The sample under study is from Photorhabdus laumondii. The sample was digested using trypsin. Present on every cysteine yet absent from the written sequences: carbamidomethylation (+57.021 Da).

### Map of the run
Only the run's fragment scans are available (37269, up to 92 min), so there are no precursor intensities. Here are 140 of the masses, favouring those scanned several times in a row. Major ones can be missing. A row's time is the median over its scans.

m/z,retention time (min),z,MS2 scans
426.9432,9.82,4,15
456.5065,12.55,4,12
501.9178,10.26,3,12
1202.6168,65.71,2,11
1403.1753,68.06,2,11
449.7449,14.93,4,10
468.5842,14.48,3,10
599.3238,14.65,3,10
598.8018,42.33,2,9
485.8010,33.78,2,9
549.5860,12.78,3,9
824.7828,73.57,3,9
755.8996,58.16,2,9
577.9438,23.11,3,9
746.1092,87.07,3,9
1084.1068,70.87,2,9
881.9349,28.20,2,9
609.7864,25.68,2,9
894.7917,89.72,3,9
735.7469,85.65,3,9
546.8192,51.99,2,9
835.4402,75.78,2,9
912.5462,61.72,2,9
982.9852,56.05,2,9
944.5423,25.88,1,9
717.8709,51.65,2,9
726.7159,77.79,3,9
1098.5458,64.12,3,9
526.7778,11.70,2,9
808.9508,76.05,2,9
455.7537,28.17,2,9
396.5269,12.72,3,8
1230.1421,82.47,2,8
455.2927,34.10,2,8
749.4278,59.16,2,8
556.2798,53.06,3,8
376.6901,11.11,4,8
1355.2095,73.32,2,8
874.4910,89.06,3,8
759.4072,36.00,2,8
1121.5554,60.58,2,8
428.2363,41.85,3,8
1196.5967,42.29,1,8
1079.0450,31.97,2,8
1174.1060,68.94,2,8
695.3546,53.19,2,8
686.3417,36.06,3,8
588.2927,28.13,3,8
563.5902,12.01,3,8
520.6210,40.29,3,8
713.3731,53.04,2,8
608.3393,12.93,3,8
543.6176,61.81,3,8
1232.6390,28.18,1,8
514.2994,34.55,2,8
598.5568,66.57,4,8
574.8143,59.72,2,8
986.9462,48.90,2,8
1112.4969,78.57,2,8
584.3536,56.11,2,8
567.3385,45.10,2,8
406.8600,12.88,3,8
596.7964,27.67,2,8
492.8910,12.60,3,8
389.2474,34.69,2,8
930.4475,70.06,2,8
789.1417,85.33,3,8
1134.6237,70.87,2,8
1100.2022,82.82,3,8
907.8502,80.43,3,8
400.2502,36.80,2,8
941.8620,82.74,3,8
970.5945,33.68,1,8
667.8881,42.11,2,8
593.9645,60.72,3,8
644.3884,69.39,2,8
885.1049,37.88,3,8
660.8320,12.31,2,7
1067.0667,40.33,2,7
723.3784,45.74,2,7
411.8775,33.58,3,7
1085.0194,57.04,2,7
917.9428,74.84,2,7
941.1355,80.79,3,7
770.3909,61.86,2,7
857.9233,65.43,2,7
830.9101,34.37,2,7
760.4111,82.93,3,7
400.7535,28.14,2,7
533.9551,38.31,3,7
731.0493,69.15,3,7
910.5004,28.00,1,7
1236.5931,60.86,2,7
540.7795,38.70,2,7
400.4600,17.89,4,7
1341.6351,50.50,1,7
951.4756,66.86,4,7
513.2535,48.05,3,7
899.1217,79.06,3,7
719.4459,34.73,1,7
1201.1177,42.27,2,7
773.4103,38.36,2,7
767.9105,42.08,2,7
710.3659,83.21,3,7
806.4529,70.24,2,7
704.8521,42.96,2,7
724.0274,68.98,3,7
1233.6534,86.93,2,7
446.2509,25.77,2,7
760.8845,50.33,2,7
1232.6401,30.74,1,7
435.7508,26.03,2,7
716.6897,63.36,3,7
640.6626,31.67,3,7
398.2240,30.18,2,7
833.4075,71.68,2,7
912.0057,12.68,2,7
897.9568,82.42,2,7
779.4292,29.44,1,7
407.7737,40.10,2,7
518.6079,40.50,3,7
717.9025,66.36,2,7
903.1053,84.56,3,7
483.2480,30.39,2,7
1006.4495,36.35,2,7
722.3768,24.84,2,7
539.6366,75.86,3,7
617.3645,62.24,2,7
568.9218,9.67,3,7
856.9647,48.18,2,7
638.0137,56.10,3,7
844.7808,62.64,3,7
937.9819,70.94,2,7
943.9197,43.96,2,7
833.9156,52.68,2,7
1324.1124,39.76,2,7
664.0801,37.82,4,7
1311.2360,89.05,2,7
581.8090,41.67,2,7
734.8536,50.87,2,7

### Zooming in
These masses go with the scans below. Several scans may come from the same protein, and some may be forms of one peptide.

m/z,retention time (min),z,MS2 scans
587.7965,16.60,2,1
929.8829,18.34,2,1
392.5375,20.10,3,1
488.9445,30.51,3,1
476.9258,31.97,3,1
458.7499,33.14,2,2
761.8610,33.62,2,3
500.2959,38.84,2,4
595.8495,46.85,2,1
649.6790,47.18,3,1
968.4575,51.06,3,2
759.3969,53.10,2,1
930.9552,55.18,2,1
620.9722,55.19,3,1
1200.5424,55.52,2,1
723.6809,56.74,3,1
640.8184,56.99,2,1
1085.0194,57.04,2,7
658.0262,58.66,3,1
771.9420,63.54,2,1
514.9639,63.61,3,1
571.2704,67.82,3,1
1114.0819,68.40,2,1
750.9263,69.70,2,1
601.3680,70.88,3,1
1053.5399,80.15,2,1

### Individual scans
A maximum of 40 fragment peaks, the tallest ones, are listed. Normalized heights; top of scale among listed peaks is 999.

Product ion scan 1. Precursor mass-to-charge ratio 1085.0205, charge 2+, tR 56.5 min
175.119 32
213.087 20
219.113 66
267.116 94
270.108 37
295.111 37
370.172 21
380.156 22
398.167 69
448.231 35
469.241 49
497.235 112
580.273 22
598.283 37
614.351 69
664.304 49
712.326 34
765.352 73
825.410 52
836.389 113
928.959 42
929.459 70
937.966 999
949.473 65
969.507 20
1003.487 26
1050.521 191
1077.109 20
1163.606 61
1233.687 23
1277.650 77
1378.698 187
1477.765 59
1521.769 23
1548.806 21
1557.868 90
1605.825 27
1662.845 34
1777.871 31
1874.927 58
Proposed peptides: {"YMPN(deam)GGAVTNITLATSESWR": "98%"}
Fragment assignments: 937.966: y18(2+), 1050.521: y9, 1378.698: y12, 836.389: y7, 497.235: int. PN(deam)GGAV, 267.116: a2, 1277.650: y11, 765.352: y6, 929.459: y18-NH3(2+), 398.167: int. PN(deam)GGA, 949.473: y8, 1163.606: y10, 1477.765: y13, 1874.927: y18, 664.304: y5, 928.959: y18-H2O(2+), 270.108: int. PN(deam)G, 295.111: b2, 448.231: y3, 1662.845: y16, 175.119: y1, 1777.871: y17, 1605.825: y15, 1003.487: y19(2+), 1548.806: y14, 213.087: int. PN(deam)

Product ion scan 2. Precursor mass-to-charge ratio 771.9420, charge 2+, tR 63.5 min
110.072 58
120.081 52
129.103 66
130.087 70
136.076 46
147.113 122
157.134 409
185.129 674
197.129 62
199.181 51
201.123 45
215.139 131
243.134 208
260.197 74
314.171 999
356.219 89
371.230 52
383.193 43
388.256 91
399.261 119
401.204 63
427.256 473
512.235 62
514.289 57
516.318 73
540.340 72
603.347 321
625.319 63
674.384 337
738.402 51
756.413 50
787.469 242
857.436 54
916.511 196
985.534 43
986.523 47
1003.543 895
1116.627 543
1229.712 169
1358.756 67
Proposed peptides: {"ALEIISELASQQLK": "99%"}
Fragment assignments: 314.171: b3, 1003.543: y9, 185.129: b2, 1116.627: y10, 427.256: b4, 157.134: a2, 674.384: y6, 603.347: y5, 787.469: y7, 243.134: int. LE, 916.511: y8, 1229.712: y11, 215.139: int. LE-CO, 147.113: y1, 399.261: a4, 388.256: y3, 356.219: int. LEI, 260.197: y2, 516.318: y4, 540.340: b5, 130.087: y1-NH3, 1358.756: y12, 129.103: y1-H2O, 401.204: int. SELA, 371.230: y3-NH3, 738.402: b7-H2O, 756.413: b7, 986.523: y9-NH3, 201.123: int. IS, 985.534: y9-H2O

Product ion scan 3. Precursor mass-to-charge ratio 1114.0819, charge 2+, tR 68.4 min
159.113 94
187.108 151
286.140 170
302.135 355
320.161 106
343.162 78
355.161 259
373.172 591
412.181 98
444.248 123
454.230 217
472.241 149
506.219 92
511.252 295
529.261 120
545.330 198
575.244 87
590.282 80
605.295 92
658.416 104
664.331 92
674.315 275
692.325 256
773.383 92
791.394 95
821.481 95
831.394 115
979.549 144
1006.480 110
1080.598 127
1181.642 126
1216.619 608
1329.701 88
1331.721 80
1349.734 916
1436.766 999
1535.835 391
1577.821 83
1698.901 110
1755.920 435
Proposed peptides: unknown

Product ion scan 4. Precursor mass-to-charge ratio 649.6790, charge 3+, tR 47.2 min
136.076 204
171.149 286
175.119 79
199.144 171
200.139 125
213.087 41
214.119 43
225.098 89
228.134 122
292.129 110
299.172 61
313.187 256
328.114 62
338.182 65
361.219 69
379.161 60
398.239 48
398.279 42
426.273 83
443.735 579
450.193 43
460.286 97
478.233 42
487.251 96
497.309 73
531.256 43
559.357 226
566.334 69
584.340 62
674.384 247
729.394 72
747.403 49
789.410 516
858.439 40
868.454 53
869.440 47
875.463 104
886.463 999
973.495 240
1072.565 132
Proposed peptides: unidentified

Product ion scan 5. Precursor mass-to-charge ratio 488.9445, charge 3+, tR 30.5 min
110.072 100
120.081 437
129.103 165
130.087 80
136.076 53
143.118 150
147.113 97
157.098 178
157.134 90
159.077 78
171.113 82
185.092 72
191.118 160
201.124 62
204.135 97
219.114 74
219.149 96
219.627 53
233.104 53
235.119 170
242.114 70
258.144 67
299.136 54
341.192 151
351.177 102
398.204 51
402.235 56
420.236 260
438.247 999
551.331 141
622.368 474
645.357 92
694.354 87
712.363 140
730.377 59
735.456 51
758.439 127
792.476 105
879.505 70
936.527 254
Proposed peptides: {"VGTTGIGSGIAIPHGK": "99%"}
Fragment assignments: 438.247: y4, 622.368: y6, 420.236: y4-H2O, 936.527: y10, 157.098: b2, 235.119: int. PH, 129.103: a2, 341.192: y3, 143.118: int. GI-CO, 551.331: y5, 712.363: b9-H2O, 792.476: y8, 110.072: imm. H, 147.113: y1, 204.135: y2, 171.113: int. GI, 130.087: y1-NH3, 159.077: int. GT, 879.505: y9, 258.144: b3, 730.377: b9, 219.627: y4(2+), 735.456: y7, 398.204: b5-H2O

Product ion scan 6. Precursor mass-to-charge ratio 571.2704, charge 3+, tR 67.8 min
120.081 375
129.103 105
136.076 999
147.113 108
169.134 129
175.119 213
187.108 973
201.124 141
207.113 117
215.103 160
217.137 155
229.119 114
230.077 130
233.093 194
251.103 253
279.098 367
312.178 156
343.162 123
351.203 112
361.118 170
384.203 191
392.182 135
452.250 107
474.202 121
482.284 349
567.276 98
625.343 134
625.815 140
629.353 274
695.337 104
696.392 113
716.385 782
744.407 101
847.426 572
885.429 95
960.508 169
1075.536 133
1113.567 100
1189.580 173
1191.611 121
Proposed peptides: {"YDLMNDLMSFGIHR": "99%"}
Fragment assignments: 136.076: imm. Y, 716.385: y6, 847.426: y7, 120.081: imm. F, 279.098: b2, 482.284: y4, 629.353: y5, 251.103: a2, 175.119: y1, 1189.580: y10, 361.118: int. MND, 960.508: y8, 312.178: y2, 201.124: int. DL-CO, 392.182: b3, 1075.536: y9, 230.077: int. ND, 343.162: int. NDL, 474.202: int. DLMN, 229.119: int. DL

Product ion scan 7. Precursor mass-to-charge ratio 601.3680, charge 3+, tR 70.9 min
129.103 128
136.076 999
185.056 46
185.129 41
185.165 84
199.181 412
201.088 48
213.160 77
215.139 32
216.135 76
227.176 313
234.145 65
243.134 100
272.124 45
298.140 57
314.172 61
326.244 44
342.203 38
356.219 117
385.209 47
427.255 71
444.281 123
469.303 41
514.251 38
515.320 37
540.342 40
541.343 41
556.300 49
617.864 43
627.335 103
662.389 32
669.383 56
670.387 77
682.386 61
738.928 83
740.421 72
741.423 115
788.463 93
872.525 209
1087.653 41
Proposed peptides: {"LLVLEFSKPLFAPLSK": "99%"}
Fragment assignments: 199.181: a2, 227.176: b2, 872.525: y8, 129.103: y1-H2O, 444.281: y4, 243.134: int. LE, 788.463: y14(2+), 185.165: int. LV-CO, 738.928: y13(2+), 213.160: int. LV, 216.135: y2-H2O, 427.255: y4-NH3, 234.145: y2, 682.386: y12(2+), 326.244: b3, 617.864: y11(2+), 1087.653: y10, 342.203: int. VLE, 515.320: y5, 662.389: y6, 215.139: int. LE-CO

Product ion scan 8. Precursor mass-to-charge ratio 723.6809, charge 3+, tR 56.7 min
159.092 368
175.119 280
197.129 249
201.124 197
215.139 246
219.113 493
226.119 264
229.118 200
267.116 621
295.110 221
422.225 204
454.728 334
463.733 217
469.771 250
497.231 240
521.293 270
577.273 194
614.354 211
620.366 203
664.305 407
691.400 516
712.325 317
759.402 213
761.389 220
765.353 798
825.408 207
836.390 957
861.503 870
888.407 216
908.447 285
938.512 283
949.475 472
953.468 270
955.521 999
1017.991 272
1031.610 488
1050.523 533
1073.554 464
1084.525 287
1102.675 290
Same neutral mass as scan 1, at another charge and at about the same time. Recurring here: scan 1's b2, y1, y5, y6, y7, y8 and y9.
Proposed peptides: {"YMPN(deam)GGAVTNITLATSESWR": "75%", "YMPNGGAVTN(deam)ITLATSESWR": "10%"}
Fragment assignments for the leading candidate: 836.390: y7, 765.353: y6, 267.116: a2, 1050.523: y9, 949.475: y8, 664.305: y5, 159.092: imm. W, 175.119: y1, 497.231: int. PN(deam)GGAV, 295.110: b2, 577.273: y4

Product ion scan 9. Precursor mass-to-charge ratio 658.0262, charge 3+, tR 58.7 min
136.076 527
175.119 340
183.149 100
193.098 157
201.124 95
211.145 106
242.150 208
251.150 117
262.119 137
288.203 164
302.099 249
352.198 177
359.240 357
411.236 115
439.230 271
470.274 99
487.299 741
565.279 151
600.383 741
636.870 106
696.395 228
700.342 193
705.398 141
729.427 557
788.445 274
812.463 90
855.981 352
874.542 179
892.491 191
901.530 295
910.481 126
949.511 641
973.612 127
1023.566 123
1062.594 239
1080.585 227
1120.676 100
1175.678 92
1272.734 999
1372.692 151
Proposed peptides: {"GGFSTIHPLLGYEIQAIR": "99%"}
Fragment assignments: 1272.734: y11, 487.299: y4, 600.383: y5, 949.511: y8, 729.427: y6, 136.076: imm. Y, 359.240: y3, 855.981: y15(2+), 175.119: y1, 439.230: int. STIH, 1062.594: y9, 696.395: y12-H2O(2+), 1080.585: b11, 242.150: int. IQ, 700.342: b7, 892.491: y7, 352.198: int. TIH, 288.203: y2, 1372.692: b13, 705.398: y12(2+), 262.119: b3, 910.481: b9, 1023.566: b10, 251.150: int. IH, 636.870: y11(2+), 211.145: int. PL, 183.149: int. PL-CO, 470.274: y4-NH3, 1175.678: y10, 812.463: y14(2+)

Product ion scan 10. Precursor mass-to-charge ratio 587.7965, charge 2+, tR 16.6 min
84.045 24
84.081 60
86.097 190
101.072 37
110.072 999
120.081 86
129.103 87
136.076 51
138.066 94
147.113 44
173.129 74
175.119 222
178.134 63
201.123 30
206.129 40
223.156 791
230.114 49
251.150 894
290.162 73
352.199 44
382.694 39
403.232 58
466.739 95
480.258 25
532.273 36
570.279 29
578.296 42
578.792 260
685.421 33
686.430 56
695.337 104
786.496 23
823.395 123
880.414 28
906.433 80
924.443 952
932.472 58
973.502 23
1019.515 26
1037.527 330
Proposed peptides: {"HLTQYEVER": "99%"}
Fragment assignments: 110.072: imm. H, 924.443: y7, 251.150: b2, 223.156: a2, 1037.527: y8, 578.792: prec-H2O(2+), 175.119: y1, 86.097: imm. L/I, 823.395: y6, 695.337: y5, 906.433: y7-H2O, 403.232: y3, 136.076: imm. Y, 230.114: int. TQ, 352.199: b3, 101.072: imm. Q, 532.273: y4, 1019.515: y8-H2O, 480.258: b4, 84.045: imm. E-H2O

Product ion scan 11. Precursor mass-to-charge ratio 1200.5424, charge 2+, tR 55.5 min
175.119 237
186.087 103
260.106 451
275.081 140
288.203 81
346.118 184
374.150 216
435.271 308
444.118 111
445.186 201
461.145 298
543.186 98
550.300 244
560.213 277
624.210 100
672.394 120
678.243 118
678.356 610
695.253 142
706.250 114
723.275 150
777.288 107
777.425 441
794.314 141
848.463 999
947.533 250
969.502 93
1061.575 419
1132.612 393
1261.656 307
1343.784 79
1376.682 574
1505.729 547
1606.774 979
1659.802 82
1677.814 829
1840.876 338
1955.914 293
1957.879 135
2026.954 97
Proposed peptides: {"VCNADYATEDEANVAVQDFIR": "99%"}
Fragment assignments: 848.463: y7, 1606.774: y14, 1677.814: y15, 678.356: y5, 1376.682: y12, 1505.729: y13, 260.106: b2, 777.425: y6, 1061.575: y9, 1132.612: y10, 1840.876: y16, 435.271: y3, 1261.656: y11, 461.145: int. CNAD, 1955.914: y17, 560.213: b5, 947.533: y8, 550.300: y4, 175.119: y1, 374.150: b3, 445.186: b4, 346.118: int. CNA, 723.275: b6, 794.314: b7, 275.081: int. CN, 706.250: b6-NH3, 777.288: b7-NH3, 186.087: int. NA, 543.186: b5-NH3, 2026.954: y18, 1659.802: y15-H2O, 288.203: y2

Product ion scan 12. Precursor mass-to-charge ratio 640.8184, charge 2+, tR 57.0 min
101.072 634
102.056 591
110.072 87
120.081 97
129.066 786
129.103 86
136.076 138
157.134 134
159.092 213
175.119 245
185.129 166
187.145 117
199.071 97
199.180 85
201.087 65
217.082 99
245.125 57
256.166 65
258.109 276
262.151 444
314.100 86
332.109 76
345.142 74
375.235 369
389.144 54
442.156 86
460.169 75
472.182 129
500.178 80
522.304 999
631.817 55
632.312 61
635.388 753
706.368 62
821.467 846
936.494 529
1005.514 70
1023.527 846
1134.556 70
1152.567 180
Proposed peptides: {"GAESDWLFLSR": "99%"}
Fragment assignments: 522.304: y4, 821.467: y6, 1023.527: y8, 129.066: b2, 635.388: y5, 101.072: a2, 102.056: imm. E, 936.494: y7, 262.151: y2, 375.235: y3, 258.109: b3, 175.119: y1, 159.092: imm. W, 1152.567: y9, 217.082: int. ES, 199.071: int. ES-H2O, 120.081: imm. F, 314.100: int. ESD-H2O, 442.156: b5-H2O, 332.109: int. ESD, 460.169: b5, 345.142: b4, 1005.514: y8-H2O, 1134.556: y9-H2O, 201.087: int. AE, 632.312: prec-H2O(2+) iso1, 245.125: y2-NH3, 631.817: prec-H2O(2+), 389.144: int. SDW

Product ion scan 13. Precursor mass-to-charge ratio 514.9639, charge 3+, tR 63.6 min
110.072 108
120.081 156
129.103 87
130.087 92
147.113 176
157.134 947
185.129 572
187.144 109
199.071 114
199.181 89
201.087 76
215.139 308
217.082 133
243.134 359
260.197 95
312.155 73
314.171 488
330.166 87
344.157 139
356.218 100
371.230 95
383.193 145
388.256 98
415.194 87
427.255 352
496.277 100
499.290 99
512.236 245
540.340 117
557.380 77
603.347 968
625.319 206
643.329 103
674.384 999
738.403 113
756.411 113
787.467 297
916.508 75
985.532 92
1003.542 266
The same neutral mass as scan 2, in a different charge state and at about the same time. Recurring here: that scan's y1, y2, y3, y5, y6, y7, y8 and y9.
Proposed peptides: {"ALEIISELASQQLK": "99%"}
Fragment assignments: 674.384: y6, 603.347: y5, 157.134: a2, 185.129: b2, 314.171: b3, 243.134: int. LE, 427.255: b4, 215.139: int. LE-CO, 787.467: y7, 1003.542: y9, 147.113: y1, 344.157: int. SQQ, 217.082: int. SE, 540.340: b5, 199.071: int. SE-H2O, 756.411: b7, 738.403: b7-H2O, 356.218: int. LEI, 499.290: y4-NH3, 388.256: y3, 260.197: y2, 371.230: y3-NH3, 985.532: y9-H2O, 130.087: y1-NH3, 330.166: int. ISE, 129.103: y1-H2O, 415.194: int. ASQQ, 916.508: y8, 312.155: int. ISE-H2O

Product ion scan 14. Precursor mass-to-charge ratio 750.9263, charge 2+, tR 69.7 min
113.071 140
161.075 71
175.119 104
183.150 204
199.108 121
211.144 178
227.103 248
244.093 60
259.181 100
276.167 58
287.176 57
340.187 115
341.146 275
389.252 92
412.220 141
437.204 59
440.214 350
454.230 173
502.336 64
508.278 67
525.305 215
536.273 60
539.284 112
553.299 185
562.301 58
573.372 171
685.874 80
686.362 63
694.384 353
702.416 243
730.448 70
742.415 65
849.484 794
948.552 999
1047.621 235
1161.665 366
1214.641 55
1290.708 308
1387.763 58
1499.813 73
Proposed peptides: {"LPENVVFEAILTR": "99%"}
Fragment assignments: 948.552: y8, 849.484: y7, 1161.665: y10, 694.384: y12(2+), 440.214: int. PENV, 1290.708: y11, 341.146: int. PEN, 227.103: int. PE, 702.416: y6, 1047.621: y9, 525.305: a5, 183.150: a2, 553.299: b5, 211.144: b2, 454.230: b4, 573.372: y5, 199.108: int. PE-CO, 340.187: b3, 539.284: int. PENVV, 175.119: y1, 389.252: y3, 685.874: y12-NH3(2+), 742.415: prec-NH3(2+), 502.336: y4, 686.362: int. PENVVF, 244.093: int. EN, 536.273: b5-NH3, 437.204: b4-NH3, 1387.763: y12, 276.167: y2

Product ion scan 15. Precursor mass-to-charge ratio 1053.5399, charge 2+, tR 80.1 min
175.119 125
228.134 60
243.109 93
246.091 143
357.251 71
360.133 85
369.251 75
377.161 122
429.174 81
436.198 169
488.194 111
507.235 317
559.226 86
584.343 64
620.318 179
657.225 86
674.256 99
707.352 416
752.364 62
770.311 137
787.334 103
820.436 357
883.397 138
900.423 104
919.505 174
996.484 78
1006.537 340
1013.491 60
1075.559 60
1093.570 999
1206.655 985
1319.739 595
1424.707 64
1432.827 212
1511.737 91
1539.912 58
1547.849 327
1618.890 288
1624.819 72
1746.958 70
Proposed peptides: {"MNNQADLLLSSVLSLACTR": "99%"}
Fragment assignments: 1093.570: y10, 1206.655: y11, 1319.739: y12, 707.352: y6, 820.436: y7, 1006.537: y9, 1547.849: y14, 507.235: y4, 1618.890: y15, 1432.827: y13, 620.318: y5, 919.505: y8, 436.198: y3, 246.091: b2, 883.397: b8-NH3, 770.311: b7-NH3, 175.119: y1, 488.194: b4, 900.423: b8, 674.256: b6, 243.109: int. NQ, 657.225: b6-NH3, 559.226: b5, 360.133: b3, 429.174: int. NQAD, 996.484: b9-NH3, 1746.958: y16, 1075.559: y10-H2O

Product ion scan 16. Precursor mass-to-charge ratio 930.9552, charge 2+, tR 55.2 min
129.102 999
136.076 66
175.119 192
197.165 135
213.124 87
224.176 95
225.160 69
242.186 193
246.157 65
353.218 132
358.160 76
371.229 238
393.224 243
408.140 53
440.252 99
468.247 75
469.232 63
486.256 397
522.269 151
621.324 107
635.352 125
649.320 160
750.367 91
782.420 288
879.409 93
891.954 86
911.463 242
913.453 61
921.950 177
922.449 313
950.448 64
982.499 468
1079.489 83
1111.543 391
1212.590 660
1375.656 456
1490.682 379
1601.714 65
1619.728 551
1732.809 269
Proposed peptides: {"KLEDYTEAEFLEFAR": "99%"}
Fragment assignments: 1212.590: y10, 1619.728: y13, 982.499: y8, 1375.656: y11, 486.256: b4, 1111.543: y9, 1490.682: y12, 922.449: prec-NH3(2+), 782.420: y6, 1732.809: y14, 393.224: y3, 911.463: y7, 371.229: b3, 242.186: b2, 175.119: y1, 921.950: prec-H2O(2+), 649.320: b5, 522.269: y4, 353.218: b3-H2O, 635.352: y5, 621.324: a5, 224.176: b2-H2O, 879.409: b7, 750.367: b6, 1079.489: b9, 358.160: int. LED, 468.247: b4-H2O, 225.160: b2-NH3, 136.076: imm. Y, 246.157: y2, 1601.714: y13-H2O, 950.448: b8, 469.232: b4-NH3, 408.140: int. EDY

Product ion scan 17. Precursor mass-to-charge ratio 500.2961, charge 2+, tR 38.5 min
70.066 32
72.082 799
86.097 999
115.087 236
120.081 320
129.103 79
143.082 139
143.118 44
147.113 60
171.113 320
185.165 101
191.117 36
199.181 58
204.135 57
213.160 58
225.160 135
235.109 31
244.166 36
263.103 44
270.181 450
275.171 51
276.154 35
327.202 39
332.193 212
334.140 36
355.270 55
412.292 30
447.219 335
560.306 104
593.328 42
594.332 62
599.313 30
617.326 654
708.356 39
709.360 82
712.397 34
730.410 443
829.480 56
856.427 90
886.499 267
Proposed peptides: {"LVVQIDNAK": "95%"}
Fragment assignments: 86.097: imm. L/I, 72.082: imm. V, 447.219: y4, 886.499: y8, 332.193: y3, 560.306: y5, 185.165: a2, 129.103: y1-H2O, 147.113: y1, 213.160: b2, 327.202: int. VVQ

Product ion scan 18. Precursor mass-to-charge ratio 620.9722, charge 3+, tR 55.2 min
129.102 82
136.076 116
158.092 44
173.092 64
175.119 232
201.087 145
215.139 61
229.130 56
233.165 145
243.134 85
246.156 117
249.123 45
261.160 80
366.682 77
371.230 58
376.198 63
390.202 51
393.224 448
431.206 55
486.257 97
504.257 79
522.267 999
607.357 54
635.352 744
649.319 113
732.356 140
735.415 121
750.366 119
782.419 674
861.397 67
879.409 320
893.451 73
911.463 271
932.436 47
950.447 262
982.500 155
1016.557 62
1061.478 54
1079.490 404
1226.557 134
Same neutral mass as scan 16, at another charge and at about the same time. Shared peaks include scan 16's y1, y2, y3, y4, y5, y6, y7 and y8.
Proposed peptides: {"KLEDYTEAEFLEFAR": "99%"}
Fragment assignments: 522.267: y4, 635.352: y5, 782.419: y6, 393.224: y3, 1079.490: b9, 879.409: b7, 911.463: y7, 950.447: b8, 175.119: y1, 982.500: y8, 201.087: int. EA, 233.165: int. FL-CO, 732.356: b6-H2O, 1226.557: b10, 750.366: b6, 246.156: y2, 136.076: imm. Y, 649.319: b5, 486.257: b4, 243.134: int. LE, 261.160: int. FL, 504.257: y4-H2O, 366.682: b6-H2O(2+), 893.451: y7-H2O, 861.397: b7-H2O, 173.092: int. EA-CO, 376.198: y3-NH3, 215.139: int. LE-CO, 371.230: b3, 229.130: y2-NH3, 431.206: b7-H2O(2+), 1061.478: b9-H2O, 390.202: int. EFL, 932.436: b8-H2O, 158.092: y1-NH3

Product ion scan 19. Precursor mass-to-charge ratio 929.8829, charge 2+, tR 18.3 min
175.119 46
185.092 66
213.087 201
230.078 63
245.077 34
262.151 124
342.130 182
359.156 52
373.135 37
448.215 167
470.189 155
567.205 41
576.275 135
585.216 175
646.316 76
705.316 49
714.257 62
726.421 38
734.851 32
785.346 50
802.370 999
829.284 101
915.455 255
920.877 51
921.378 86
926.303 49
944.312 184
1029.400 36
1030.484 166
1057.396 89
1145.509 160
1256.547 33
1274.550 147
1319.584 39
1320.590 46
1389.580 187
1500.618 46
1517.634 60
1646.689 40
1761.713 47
Proposed peptides: no peptide assigned

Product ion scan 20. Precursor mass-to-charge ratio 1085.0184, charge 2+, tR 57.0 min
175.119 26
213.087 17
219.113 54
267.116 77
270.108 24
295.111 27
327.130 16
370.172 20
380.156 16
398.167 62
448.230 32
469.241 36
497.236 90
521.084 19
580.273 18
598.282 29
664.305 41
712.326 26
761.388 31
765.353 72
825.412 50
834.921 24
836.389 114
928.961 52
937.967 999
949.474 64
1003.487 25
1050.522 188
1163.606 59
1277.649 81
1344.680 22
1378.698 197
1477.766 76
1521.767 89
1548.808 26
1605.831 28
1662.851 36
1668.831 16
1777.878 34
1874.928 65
Same precursor as scan 1. Recurring here: that scan's y13, y14, y15, y16, y17, y18, y18(2+) and y19(2+).
Proposed peptides: {"YMPN(deam)GGAVTNITLATSESWR": "98%"}
Fragment assignments: 937.967: y18(2+), 1378.698: y12, 1050.522: y9, 836.389: y7, 497.236: int. PN(deam)GGAV, 1277.649: y11, 267.116: a2, 1477.766: y13, 765.353: y6, 1874.928: y18, 949.474: y8, 398.167: int. PN(deam)GGA, 1163.606: y10, 928.961: y18-H2O(2+), 664.305: y5, 1662.851: y16, 1777.878: y17, 448.230: y3, 1605.831: y15, 295.111: b2, 175.119: y1, 1548.808: y14, 1003.487: y19(2+), 270.108: int. PN(deam)G, 213.087: int. PN(deam), 327.130: int. PN(deam)GG

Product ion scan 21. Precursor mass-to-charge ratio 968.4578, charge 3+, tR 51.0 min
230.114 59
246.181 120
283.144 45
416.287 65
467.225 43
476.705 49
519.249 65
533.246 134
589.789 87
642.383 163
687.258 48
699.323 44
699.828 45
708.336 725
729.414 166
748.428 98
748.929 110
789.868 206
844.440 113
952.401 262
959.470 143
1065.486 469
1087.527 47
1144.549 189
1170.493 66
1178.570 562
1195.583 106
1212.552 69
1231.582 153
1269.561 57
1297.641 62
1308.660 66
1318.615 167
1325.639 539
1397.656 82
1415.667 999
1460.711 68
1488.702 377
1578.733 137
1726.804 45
Proposed peptides: {"LSEHPDGTDILFYPSSGQDDSPEGIVK": "99%"}
Fragment assignments: 1415.667: y14, 708.336: y14(2+), 1178.570: b11, 1325.639: b12, 1065.486: b10, 1488.702: b13, 952.401: b9, 789.868: y15(2+), 1144.549: y11, 1318.615: y13, 729.414: y7, 642.383: y6, 1231.582: y12, 959.470: y9, 1578.733: y15, 533.246: b10(2+), 246.181: y2, 844.440: y8, 589.789: b11(2+), 1397.656: y14-H2O, 1460.711: a13, 416.287: y4, 1297.641: a12, 476.705: b9(2+), 1087.527: y10, 699.828: y14-NH3(2+), 467.225: b4

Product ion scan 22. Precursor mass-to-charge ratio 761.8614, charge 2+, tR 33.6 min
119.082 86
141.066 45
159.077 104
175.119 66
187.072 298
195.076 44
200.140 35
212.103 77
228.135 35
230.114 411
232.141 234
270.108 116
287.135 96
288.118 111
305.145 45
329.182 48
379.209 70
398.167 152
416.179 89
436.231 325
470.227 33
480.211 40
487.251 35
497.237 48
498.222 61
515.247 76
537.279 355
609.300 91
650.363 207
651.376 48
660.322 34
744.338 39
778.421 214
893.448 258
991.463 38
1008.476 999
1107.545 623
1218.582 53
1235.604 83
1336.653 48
Proposed peptides: no reliable match

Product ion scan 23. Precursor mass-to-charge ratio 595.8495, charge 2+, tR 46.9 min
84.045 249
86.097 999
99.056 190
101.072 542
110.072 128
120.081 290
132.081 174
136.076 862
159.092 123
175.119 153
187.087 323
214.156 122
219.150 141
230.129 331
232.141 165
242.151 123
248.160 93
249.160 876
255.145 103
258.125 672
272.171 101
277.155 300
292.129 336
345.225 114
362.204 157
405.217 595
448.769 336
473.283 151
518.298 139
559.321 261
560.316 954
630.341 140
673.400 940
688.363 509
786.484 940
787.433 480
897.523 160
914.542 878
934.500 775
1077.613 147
Proposed peptides: {"IYQLISQLGR": "99%"}
Fragment assignments: 86.097: imm. L/I, 560.316: y5, 673.400: y6, 786.484: y7, 914.542: y8, 249.160: a2, 136.076: imm. Y, 405.217: b3, 101.072: imm. Q, 292.129: int. YQ, 448.769: y8-H2O(2+), 277.155: b2, 84.045: imm. Q-NH3, 232.141: y2, 897.523: y8-NH3, 175.119: y1, 473.283: y4, 1077.613: y9, 518.298: b4, 242.151: int. QL, 214.156: int. QL-CO, 345.225: y3
Probably co-isolated: AWFVESVTPR (2+, m/z 596.31): 258.125: b2, 272.171: y2, 559.321: y5, 688.363: y6, 787.433: y7, 934.500: y8

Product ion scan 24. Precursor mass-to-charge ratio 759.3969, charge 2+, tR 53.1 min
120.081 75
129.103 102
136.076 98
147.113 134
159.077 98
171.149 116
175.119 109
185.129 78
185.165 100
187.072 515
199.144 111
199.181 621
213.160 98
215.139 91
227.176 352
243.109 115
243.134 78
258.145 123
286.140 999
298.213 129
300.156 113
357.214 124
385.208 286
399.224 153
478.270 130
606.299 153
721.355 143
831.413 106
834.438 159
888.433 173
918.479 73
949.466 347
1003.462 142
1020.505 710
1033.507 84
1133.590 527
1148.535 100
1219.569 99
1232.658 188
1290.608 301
Proposed peptides: {"GEVVLADINESMLK": "99%"}
Fragment assignments: 286.140: b3, 1020.505: y9, 1133.590: y10, 187.072: b2, 949.466: y8, 385.208: b4, 1232.658: y11, 834.438: y7, 399.224: int. VLAD, 721.355: y6, 147.113: y1, 478.270: y4, 357.214: a4, 258.145: a3, 171.149: int. VV-CO, 300.156: int. LAD, 199.144: int. VV, 129.103: y1-H2O, 185.165: int. VL-CO, 159.077: a2, 213.160: int. VL, 185.129: int. LA

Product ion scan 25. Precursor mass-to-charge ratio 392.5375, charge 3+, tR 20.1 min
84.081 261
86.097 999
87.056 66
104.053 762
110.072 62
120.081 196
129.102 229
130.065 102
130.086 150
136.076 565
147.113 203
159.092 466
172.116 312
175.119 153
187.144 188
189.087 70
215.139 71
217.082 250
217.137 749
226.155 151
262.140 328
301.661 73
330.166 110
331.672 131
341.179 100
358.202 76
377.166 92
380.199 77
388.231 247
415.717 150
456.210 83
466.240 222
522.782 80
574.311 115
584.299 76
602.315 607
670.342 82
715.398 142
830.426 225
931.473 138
Proposed peptides: {"VDQLKSDQSR": "60%", "ISEETRPSEK": "5%"}
Fragment assignments for the leading candidate: 86.097: imm. L/I, 84.081: imm. K-NH3, 175.119: y1

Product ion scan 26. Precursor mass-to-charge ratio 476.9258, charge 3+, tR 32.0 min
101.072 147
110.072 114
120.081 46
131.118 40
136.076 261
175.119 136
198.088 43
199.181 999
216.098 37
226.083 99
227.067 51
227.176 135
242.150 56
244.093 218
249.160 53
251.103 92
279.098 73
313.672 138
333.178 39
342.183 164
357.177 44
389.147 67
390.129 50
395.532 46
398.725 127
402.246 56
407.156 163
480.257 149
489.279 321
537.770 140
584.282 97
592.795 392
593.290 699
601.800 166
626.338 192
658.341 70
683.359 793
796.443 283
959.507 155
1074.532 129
Proposed peptides: {"LIQDYLGHSNIR": "99%"}
Fragment assignments: 199.181: a2, 683.359: y6, 593.290: y10-NH3(2+), 592.795: y10-H2O(2+), 489.279: y4, 796.443: y7, 136.076: imm. Y, 244.093: int. QD, 626.338: y5, 601.800: y10(2+), 342.183: y6(2+), 407.156: int. QDY, 959.507: y8, 480.257: y8(2+), 101.072: imm. Q, 537.770: y9(2+), 313.672: y5(2+), 175.119: y1, 227.176: b2, 1074.532: y9, 398.725: y7(2+), 110.072: imm. H, 251.103: int. DY-CO, 279.098: int. DY, 658.341: y11(2+), 402.246: y3, 242.150: int. IQ, 357.177: int. IQD, 333.178: y6-H2O(2+), 216.098: int. QD-CO

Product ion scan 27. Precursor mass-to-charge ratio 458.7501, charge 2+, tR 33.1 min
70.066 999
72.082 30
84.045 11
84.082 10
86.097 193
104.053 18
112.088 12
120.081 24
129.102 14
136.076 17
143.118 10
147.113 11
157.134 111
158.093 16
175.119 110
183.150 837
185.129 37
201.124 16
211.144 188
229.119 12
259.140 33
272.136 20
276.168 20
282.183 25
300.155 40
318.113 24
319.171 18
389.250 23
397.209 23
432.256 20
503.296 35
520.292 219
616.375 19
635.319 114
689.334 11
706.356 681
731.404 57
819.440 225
Proposed peptides: no confident match
A peptide near this m/z would explain some peaks: AIDLALSGR (2+, m/z 458.27): 175.119: y1, 185.129: b2, 300.155: b3, 319.171: y3, 432.256: y4, 503.296: y5, 616.375: y6, 731.404: y7

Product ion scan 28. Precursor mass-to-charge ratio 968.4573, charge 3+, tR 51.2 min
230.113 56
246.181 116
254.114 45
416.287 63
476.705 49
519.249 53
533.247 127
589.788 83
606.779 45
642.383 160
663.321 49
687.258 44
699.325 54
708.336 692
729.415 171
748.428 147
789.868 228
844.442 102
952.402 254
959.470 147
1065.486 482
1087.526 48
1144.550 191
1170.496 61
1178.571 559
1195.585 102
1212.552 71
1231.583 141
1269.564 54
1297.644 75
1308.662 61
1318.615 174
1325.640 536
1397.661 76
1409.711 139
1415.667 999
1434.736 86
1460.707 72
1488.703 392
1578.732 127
The same precursor as scan 21 and at about the same time. The peaks in common include that scan's y10, y11, y12, y13, y14, y14(2+), y15 and y15(2+).
Proposed peptides: {"LSEHPDGTDILFYPSSGQDDSPEGIVK": "99%"}
Fragment assignments: 1415.667: y14, 708.336: y14(2+), 1178.571: b11, 1325.640: b12, 1065.486: b10, 1488.703: b13, 952.402: b9, 789.868: y15(2+), 1144.550: y11, 1318.615: y13, 729.415: y7, 642.383: y6, 959.470: y9, 1231.583: y12, 1578.732: y15, 533.247: b10(2+), 246.181: y2, 844.442: y8, 589.788: b11(2+), 1397.661: y14-H2O, 1297.644: a12, 1460.707: a13, 416.287: y4, 476.705: b9(2+), 663.321: b12(2+), 1087.526: y10

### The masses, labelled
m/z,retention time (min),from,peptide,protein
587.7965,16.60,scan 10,HLTQYEVER,Tyrosine-type recombinase/integrase (A0A6L9JP70)
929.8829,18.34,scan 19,no label,-
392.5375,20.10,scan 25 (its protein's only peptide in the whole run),VDQLKSDQSR (uncertain),"KRT1 of Homo sapiens (or a close relative), a contaminant, if the peptide is right (rests on one peptide)"
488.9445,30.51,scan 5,VGTTGIGSGIAIPHGK,ptsN
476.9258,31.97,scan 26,LIQDYLGHSNIR,Tyrosine-type recombinase/integrase (A0A6L9JP70)
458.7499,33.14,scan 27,no label,-
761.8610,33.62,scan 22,no label,-
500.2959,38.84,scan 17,LVVQIDNAK,-
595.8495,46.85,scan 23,IYQLISQLGR,Tyrosine-type recombinase/integrase (A0A6L9JP70)
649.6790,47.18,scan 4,no label,-
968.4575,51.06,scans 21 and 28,LSEHPDGTDILFYPSSGQDDSPEGIVK,Bacteriocin immunity protein (A0A6L9JN65)
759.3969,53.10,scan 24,GEVVLADINESMLK,ubiE
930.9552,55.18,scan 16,KLEDYTEAEFLEFAR,Bacteriocin immunity protein (A0A6L9JN65)
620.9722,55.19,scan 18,KLEDYTEAEFLEFAR,Bacteriocin immunity protein (A0A6L9JN65)
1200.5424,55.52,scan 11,VCNADYATEDEANVAVQDFIR,Bacteriocin immunity protein (A0A6L9JN65)
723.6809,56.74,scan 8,YMPN(deam)GGAVTNITLATSESWR (uncertain),ssb
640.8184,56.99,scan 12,GAESDWLFLSR,Tyrosine-type recombinase/integrase (A0A6L9JP70)
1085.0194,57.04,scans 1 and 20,YMPN(deam)GGAVTNITLATSESWR,ssb
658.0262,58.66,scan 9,GGFSTIHPLLGYEIQAIR,Tyrosine-type recombinase/integrase (A0A6L9JP70)
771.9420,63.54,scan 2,ALEIISELASQQLK,ptsN
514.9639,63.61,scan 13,ALEIISELASQQLK,ptsN
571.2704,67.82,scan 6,YDLMNDLMSFGIHR,ubiE
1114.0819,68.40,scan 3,no label,-
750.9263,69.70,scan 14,LPENVVFEAILTR,ptsN
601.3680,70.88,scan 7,LLVLEFSKPLFAPLSK,ubiE
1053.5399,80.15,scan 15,MNNQADLLLSSVLSLACTR,ptsN

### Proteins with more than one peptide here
- Scans 2, 5, 13, 14 and 15: 4 peptides of Nitrogen regulatory protein (ptsN, A0A6L9JIC3). These scans cover residues 1-19, 30-56 and 59-74 of its 155 residues.
- Scans 6, 7 and 24: 3 peptides of Ubiquinone/menaquinone biosynthesis C-methyltransferase UbiE (ubiE, Q7MZ81). These scans cover residues 36-49, 89-102 and 166-181 of its 251 residues.
- Scans 9, 10, 12, 23 and 26: 5 peptides of Tyrosine-type recombinase/integrase (GPY51_04585, A0A6L9JP70). These scans cover residues 6-14, 67-84, 95-105, 115-124 and 154-165 of its 206 residues.
- Scans 11, 16, 18, 21 and 28: 3 peptides of Bacteriocin immunity protein (GPY51_15730, A0A6L9JN65). These scans cover residues 6-20 and 22-69 of its 85 residues.